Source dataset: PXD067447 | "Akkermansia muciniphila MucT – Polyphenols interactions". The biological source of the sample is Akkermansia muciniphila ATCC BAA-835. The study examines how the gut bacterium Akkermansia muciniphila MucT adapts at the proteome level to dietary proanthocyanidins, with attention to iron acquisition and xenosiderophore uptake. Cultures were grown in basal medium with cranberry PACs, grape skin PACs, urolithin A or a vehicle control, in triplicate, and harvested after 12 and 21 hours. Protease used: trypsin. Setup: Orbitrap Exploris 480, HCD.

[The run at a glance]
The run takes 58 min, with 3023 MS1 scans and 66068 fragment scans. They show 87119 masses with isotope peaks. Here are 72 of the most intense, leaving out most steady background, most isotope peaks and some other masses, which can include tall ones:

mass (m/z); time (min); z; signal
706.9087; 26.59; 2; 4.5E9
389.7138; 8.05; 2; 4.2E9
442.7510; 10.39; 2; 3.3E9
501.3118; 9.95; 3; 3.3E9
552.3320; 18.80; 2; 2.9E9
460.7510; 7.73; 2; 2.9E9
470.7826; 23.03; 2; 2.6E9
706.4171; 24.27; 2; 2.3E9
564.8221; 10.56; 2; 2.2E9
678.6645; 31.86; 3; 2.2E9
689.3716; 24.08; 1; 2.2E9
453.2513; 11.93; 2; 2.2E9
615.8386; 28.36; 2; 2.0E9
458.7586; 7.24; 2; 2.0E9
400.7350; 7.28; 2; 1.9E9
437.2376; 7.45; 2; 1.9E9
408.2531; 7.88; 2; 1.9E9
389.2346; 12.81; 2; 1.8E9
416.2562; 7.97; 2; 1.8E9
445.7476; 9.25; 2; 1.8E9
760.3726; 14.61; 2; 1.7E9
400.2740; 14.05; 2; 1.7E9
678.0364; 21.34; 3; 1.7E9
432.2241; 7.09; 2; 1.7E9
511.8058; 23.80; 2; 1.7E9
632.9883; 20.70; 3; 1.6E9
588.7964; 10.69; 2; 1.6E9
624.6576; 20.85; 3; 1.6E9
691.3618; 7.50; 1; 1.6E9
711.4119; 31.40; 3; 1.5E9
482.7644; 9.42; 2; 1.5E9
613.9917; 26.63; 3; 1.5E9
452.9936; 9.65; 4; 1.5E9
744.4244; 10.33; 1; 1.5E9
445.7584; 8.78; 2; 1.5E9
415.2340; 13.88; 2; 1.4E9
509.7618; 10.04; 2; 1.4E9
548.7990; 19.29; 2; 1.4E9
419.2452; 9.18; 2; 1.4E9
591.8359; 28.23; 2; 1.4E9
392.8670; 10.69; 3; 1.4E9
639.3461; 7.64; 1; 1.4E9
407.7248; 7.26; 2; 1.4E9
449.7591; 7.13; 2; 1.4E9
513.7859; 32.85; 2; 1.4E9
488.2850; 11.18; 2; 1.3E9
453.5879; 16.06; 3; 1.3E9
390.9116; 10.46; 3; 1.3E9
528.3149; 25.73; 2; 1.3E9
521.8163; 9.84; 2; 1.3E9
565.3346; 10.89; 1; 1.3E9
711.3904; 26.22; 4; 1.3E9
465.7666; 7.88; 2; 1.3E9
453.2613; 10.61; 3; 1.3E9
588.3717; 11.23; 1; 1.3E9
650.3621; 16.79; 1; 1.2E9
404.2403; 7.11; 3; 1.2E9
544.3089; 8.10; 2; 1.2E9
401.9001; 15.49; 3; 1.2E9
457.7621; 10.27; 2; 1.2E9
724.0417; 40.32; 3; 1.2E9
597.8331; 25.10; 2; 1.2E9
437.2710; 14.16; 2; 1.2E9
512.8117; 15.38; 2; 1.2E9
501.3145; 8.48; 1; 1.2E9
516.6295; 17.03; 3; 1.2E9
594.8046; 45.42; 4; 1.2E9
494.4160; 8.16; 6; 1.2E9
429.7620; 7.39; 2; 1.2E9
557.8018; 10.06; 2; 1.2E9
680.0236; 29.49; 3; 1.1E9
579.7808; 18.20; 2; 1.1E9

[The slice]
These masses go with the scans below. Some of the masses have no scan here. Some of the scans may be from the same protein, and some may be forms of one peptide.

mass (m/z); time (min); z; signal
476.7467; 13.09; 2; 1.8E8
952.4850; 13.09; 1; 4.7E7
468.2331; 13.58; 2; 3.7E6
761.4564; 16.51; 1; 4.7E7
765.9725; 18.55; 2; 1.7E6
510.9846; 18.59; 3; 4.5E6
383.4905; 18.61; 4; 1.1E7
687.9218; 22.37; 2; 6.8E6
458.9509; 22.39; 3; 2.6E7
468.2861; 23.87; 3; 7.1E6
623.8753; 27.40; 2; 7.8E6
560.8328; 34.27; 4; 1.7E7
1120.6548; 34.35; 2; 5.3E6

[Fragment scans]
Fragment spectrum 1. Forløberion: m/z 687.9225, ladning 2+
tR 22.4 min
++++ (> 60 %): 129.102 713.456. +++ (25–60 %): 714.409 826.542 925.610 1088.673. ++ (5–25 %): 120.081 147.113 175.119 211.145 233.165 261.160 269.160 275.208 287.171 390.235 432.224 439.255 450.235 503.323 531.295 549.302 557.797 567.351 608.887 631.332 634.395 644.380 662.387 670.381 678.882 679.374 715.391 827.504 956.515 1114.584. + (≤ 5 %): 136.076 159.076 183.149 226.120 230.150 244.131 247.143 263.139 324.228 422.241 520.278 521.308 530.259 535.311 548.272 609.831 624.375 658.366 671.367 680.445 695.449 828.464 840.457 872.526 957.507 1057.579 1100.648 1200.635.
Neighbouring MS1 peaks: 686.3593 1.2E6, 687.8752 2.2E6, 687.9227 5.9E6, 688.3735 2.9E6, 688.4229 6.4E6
Sequence: GTKYVIPIIDKK
Estimated confidence: 99%
Competing matches: none
Fragment assignments: y1 = 147.113, y2 = 275.208, y3 = 390.235, y4 = 503.323, y6 = 713.456, y7 = 826.542, y8 = 925.610, y9 = 1088.673, y10(2+) = 608.887, b2 = 159.076, b3 = 287.171, b4 = 450.235, b5 = 549.302, b6 = 662.387, b8 = 872.526, y1-H2O = 129.102, y6-H2O = 695.449, b3-H2O = 269.160, b4-H2O = 432.224, b5-H2O = 531.295, b6-H2O = 644.380, a4 = 422.241, a5 = 521.308, a6 = 634.395, IP-CO internal = 183.149, IP internal = 211.145, TK internal = 230.150, DK internal = 244.131, YV internal = 263.139, IPI internal = 324.228, PIID internal = 439.255, PIIDK internal = 567.351, Y immonium = 136.076

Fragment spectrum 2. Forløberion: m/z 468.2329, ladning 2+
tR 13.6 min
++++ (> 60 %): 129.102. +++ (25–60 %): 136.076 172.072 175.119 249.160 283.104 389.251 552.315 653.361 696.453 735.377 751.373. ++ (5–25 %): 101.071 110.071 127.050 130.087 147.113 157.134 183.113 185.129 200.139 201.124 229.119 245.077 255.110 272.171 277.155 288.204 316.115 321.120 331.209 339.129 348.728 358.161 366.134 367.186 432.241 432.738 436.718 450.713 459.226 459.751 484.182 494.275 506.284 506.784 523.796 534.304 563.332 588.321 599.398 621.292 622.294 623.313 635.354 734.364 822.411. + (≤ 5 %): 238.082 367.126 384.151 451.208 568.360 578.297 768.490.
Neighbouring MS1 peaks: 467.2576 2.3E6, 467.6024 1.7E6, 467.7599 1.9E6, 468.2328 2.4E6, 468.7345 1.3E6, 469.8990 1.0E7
Sequence: NGQ(-nh3)TYTIR
Estimated confidence: 80%
Competing matches: N(-nh3)GQTYTIR (confidence 5%)
Fragment assignments (first sequence): y1 = 175.119, y2 = 288.204, y3 = 389.251, y4 = 552.315, y5 = 653.361, b2 = 172.072, b3 = 283.104, b4 = 384.151, y4-H2O = 534.304, y5-H2O = 635.354, b4-NH3 = 367.126, a3 = 255.110, parent-H2O(2+) = 459.226, Y immonium = 136.076

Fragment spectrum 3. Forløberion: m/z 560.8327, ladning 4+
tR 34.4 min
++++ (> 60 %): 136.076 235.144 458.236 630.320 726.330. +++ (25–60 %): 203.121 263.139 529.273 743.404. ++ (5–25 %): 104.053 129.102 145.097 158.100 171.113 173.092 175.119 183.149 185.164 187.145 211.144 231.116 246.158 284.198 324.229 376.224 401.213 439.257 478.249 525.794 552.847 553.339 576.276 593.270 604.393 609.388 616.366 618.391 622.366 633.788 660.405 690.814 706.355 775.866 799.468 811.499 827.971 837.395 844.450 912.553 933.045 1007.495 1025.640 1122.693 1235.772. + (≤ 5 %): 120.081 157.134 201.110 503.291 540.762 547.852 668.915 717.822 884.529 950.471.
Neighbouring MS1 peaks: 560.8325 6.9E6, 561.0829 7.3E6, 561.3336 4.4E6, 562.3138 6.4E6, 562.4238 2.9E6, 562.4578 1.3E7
Sequence: YVIPIIDKKVNLTITAGPER
Estimated confidence: 99%
Competing matches: none
Fragment assignments: y1 = 175.119, y3 = 401.213, y3(2+) = 201.110, y4 = 458.236, y5 = 529.273, y6 = 630.320, y7 = 743.404, y8 = 844.450, y15(2+) = 827.971, y17(2+) = 933.045, y17(3+) = 622.366, b2 = 263.139, b3 = 376.224, a2 = 235.144, TA-CO internal = 145.097, TA internal = 173.092, IP-CO internal = 183.149, IP internal = 211.144, IPI internal = 324.229, PIID internal = 439.257, Y immonium = 136.076
Looks chimeric with: IGLMLDMTAR (2+, m/z 560.80): b2 = 171.113, y2 = 246.158, b3 = 284.198, y5 = 593.270, y6 = 706.355, y7 = 837.395, y9 = 1007.495

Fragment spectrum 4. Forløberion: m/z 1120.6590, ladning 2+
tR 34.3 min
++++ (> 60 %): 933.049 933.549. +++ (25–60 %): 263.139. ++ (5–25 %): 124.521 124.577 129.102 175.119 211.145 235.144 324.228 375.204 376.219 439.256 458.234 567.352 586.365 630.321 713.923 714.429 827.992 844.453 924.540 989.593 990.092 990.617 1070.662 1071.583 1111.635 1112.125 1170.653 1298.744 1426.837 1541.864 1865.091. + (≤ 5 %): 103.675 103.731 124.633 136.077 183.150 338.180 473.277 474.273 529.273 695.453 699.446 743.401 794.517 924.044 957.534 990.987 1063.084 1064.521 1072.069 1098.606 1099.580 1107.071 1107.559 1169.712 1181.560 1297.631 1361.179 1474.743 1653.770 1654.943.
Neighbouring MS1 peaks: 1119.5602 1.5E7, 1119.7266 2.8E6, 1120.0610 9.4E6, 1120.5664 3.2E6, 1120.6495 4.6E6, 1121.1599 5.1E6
The same neutral mass as scan 3, at another charge and at about the same time. Shared peaks include that scan's b3, y1, y4, y5, y6, y7, y8 and y17(2+).
Sequence: YVIPIIDKKVNLTITAGPER
Estimated confidence: 99%
Competing matches: none
Fragment assignments: y1 = 175.119, y4 = 458.234, y5 = 529.273, y6 = 630.321, y7 = 743.401, y8 = 844.453, y9 = 957.534, y10 = 1071.583, y11 = 1170.653, y12 = 1298.744, y13 = 1426.837, y13(2+) = 713.923, y14 = 1541.864, y15 = 1654.943, y15(2+) = 827.992, y17 = 1865.091, y17(2+) = 933.049, y18(2+) = 989.593, b2 = 263.139, b3 = 376.219, b4 = 473.277, b5 = 586.365, b6 = 699.446, b9 = 1070.662, b10 = 1169.712, y17-H2O(2+) = 924.044, a2 = 235.144, parent-H2O(2+) = 1111.635, parent-NH3(2+) = 1112.125, IP-CO internal = 183.150, IP internal = 211.145, IPI internal = 324.228, PIID internal = 439.256, PIIDK internal = 567.352, Y immonium = 136.077, y13(2+) iso1 = 714.429, y17-H2O(2+) iso1 = 924.540, y17(2+) iso1 = 933.549, y18(2+) iso1 = 990.092

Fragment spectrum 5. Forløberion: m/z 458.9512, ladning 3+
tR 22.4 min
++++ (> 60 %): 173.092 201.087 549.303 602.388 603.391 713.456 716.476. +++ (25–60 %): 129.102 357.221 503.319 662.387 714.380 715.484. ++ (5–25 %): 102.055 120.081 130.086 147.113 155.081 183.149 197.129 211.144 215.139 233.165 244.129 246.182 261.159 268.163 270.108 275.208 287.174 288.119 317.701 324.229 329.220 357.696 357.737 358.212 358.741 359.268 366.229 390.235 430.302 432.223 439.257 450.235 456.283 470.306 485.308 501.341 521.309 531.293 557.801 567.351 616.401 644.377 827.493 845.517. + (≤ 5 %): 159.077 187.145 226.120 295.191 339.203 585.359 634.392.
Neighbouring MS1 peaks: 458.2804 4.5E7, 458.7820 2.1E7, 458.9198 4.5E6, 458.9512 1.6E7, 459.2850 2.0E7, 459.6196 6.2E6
The same neutral mass as scan 1, in a different charge state and at about the same time. Shared peaks include that scan's b4, b5, b6, y1, y2, y3, y4 and y6.
Sequence: GTKYVIPIIDKK
Estimated confidence: 99%
Competing matches: none
Fragment assignments: y1 = 147.113, y2 = 275.208, y3 = 390.235, y4 = 503.319, y5 = 616.401, y6 = 713.456, b2 = 159.077, b3 = 287.174, b4 = 450.235, b5 = 549.303, b6 = 662.387, y1-H2O = 129.102, y1-NH3 = 130.086, y4-H2O = 485.308, b4-H2O = 432.223, b5-H2O = 531.293, b6-H2O = 644.377, a5 = 521.309, a6 = 634.392, IPI internal = 324.229, PIID internal = 439.257, PIIDK internal = 567.351
Looks chimeric with: AEITAALVK (2+, m/z 458.28): b2 = 201.087, y2 = 246.182, y3 = 359.268, y4 = 430.302, y5 = 501.341, y6 = 602.388

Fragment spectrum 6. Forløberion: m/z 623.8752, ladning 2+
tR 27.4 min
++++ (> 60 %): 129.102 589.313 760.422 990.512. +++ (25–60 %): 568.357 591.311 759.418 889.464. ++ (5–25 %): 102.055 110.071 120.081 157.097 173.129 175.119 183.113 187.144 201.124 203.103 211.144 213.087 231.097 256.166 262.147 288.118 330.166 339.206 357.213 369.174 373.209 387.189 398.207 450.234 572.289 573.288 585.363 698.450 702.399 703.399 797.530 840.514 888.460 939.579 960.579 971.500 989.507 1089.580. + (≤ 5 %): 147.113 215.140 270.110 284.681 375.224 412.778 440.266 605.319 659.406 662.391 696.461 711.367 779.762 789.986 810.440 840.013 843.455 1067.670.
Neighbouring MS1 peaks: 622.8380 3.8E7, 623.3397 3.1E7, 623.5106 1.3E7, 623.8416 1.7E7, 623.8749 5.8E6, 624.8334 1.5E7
Compared with scan 1, the neutral mass is about 128.09 Da lighter. The peaks in common include scan 1's b4, b6 and y1. Moved by the same mass: scan 1's y4 to 375.224 (y3 here), y6 to 585.363 (y5 here), y7 to 698.450 (y6 here), y9 to 960.579 (y8 here).
Sequence: GTKYVIPIIDK
Estimated confidence: 90%
Competing matches: none
Fragment assignments: y1 = 147.113, y3 = 375.224, y5 = 585.363, y6 = 698.450, y8 = 960.579, b4 = 450.234, b6 = 662.391, y1-H2O = 129.102, y3-H2O = 357.213
Looks chimeric with: GVVTEGIPMVSR (2+, m/z 622.84): b2 = 157.097, y1 = 175.119, b3 = 256.166, y5 = 589.313, y6 = 702.399, y7 = 759.418, y8 = 888.460, y9 = 989.507

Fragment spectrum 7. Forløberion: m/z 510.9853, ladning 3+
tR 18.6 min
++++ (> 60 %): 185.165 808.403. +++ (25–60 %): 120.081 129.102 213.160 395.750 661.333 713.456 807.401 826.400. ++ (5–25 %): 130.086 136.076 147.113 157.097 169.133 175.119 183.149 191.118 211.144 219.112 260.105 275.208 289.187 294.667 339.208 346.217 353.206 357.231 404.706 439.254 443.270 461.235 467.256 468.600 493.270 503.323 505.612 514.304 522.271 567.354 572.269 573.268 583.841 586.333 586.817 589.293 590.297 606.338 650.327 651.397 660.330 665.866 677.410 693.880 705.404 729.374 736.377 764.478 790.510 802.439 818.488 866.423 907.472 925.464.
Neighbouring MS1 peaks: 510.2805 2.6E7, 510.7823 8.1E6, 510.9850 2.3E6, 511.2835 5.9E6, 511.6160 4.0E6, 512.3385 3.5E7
Relative to scan 5, this peptide measures about 156.10 Da heavier. Recurring here: that scan's y1, y2, y4 and y6. Shifted by that mass: scan 5's b3 to 443.270 (b4 here), b4 to 606.338 (b5 here), b5 to 705.404 (b6 here), b6 to 818.488 (b7 here).
Sequence: RGTKYVIPIIDKK
Estimated confidence: 99%
Competing matches: none
Fragment assignments: y1 = 147.113, y2 = 275.208, y4 = 503.323, y6 = 713.456, y6(2+) = 357.231, b4 = 443.270, b5 = 606.338, b6 = 705.404, b6(2+) = 353.206, b7 = 818.488, y1-H2O = 129.102, y1-NH3 = 130.086, b5-H2O(2+) = 294.667, a6 = 677.410, Y immonium = 136.076

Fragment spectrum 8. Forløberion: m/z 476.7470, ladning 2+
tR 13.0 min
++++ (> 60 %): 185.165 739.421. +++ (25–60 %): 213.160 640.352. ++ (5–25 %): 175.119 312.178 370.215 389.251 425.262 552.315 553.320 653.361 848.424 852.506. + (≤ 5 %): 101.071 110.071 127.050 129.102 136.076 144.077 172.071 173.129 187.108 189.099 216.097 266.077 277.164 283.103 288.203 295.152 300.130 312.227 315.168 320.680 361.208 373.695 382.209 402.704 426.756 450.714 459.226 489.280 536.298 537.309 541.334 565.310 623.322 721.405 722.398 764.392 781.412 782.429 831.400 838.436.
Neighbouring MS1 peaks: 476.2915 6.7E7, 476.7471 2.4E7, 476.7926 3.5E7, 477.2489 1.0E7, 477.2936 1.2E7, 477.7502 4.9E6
Sequence: NGQTYTIR
Estimated confidence: 99%
Competing matches: none
Fragment assignments: y1 = 175.119, y2 = 288.203, y3 = 389.251, y4 = 552.315, y5 = 653.361, y6 = 781.412, y7 = 838.436, b2 = 172.071, b3 = 300.130, y6-NH3 = 764.392, y6-H2O(2+) = 382.209, b3-NH3 = 283.103, a2 = 144.077, Q immonium = 101.071, Y immonium = 136.076
Looks chimeric with: VIVSQLHR (2+, m/z 476.29): b2 = 213.160, y2 = 312.178, b3 = 312.227, y3 = 425.262, y4 = 553.320, y5 = 640.352, y6 = 739.421, y7 = 852.506

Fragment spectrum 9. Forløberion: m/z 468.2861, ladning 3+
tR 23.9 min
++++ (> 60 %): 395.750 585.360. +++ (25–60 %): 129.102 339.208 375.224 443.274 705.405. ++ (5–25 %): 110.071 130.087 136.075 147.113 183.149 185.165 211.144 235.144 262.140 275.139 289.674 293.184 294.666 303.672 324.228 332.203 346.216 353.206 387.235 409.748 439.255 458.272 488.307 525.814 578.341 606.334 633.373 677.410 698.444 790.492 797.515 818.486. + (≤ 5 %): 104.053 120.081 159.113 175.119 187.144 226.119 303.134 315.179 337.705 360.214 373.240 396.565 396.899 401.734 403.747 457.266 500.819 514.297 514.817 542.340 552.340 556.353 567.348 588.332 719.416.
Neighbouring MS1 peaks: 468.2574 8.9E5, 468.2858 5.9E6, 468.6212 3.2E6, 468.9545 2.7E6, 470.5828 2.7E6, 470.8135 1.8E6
Against scan 7, the neutral mass is about 128.10 Da lighter. Shared peaks include that scan's b4, b5, b6, b6(2+), b7 and y1. Moved by the same mass, divided by the ion's charge: that scan's y4 to 375.224 (y3 here), y6 to 585.360 (y5 here), y6(2+) to 293.184 (y5(2+) here).
Sequence: RGTKYVIPIIDK
Estimated confidence: 99%
Competing matches: none
Fragment assignments: y1 = 147.113, y2 = 262.140, y3 = 375.224, y4 = 488.307, y5 = 585.360, y5(2+) = 293.184, y6 = 698.444, y7 = 797.515, b3 = 315.179, b4 = 443.274, b5 = 606.334, b5(2+) = 303.672, b6 = 705.405, b6(2+) = 353.206, b7 = 818.486, b7(2+) = 409.748, b8(2+) = 458.272, b9(2+) = 514.817, y1-H2O = 129.102, y1-NH3 = 130.087, y5-H2O = 567.348, b5-H2O(2+) = 294.666, a5 = 578.341, a6 = 677.410, a7 = 790.492, IP-CO internal = 183.149, IP internal = 211.144, IPI internal = 324.228, PIID internal = 439.255, Y immonium = 136.075

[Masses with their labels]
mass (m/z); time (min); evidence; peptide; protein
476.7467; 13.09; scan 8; NGQTYTIR; Uncharacterized protein (B2UR40)
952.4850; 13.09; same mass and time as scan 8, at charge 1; NGQTYTIR; Uncharacterized protein (B2UR40)
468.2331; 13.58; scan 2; NGQ(-nh3)TYTIR (site uncertain); Uncharacterized protein (B2UR40)
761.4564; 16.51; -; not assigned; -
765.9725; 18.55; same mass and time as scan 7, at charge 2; RGTKYVIPIIDKK; Uncharacterized protein (B2UR40)
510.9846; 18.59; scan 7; RGTKYVIPIIDKK; Uncharacterized protein (B2UR40)
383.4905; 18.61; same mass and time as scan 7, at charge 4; RGTKYVIPIIDKK; Uncharacterized protein (B2UR40)
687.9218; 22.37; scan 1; GTKYVIPIIDKK; Uncharacterized protein (B2UR40)
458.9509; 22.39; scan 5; GTKYVIPIIDKK; Uncharacterized protein (B2UR40)
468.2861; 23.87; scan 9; RGTKYVIPIIDK; Uncharacterized protein (B2UR40)
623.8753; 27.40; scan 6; GTKYVIPIIDK; Uncharacterized protein (B2UR40)
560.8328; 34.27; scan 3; YVIPIIDKKVNLTITAGPER; Uncharacterized protein (B2UR40)
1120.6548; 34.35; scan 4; YVIPIIDKKVNLTITAGPER; Uncharacterized protein (B2UR40)

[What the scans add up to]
- Scans 1, 2, 3, 4, 5, 6, 7, 8 and 9: 6 peptides of Uncharacterized protein (Amuc_1099, B2UR40). These scans cover residues 255-286 of its 337 residues.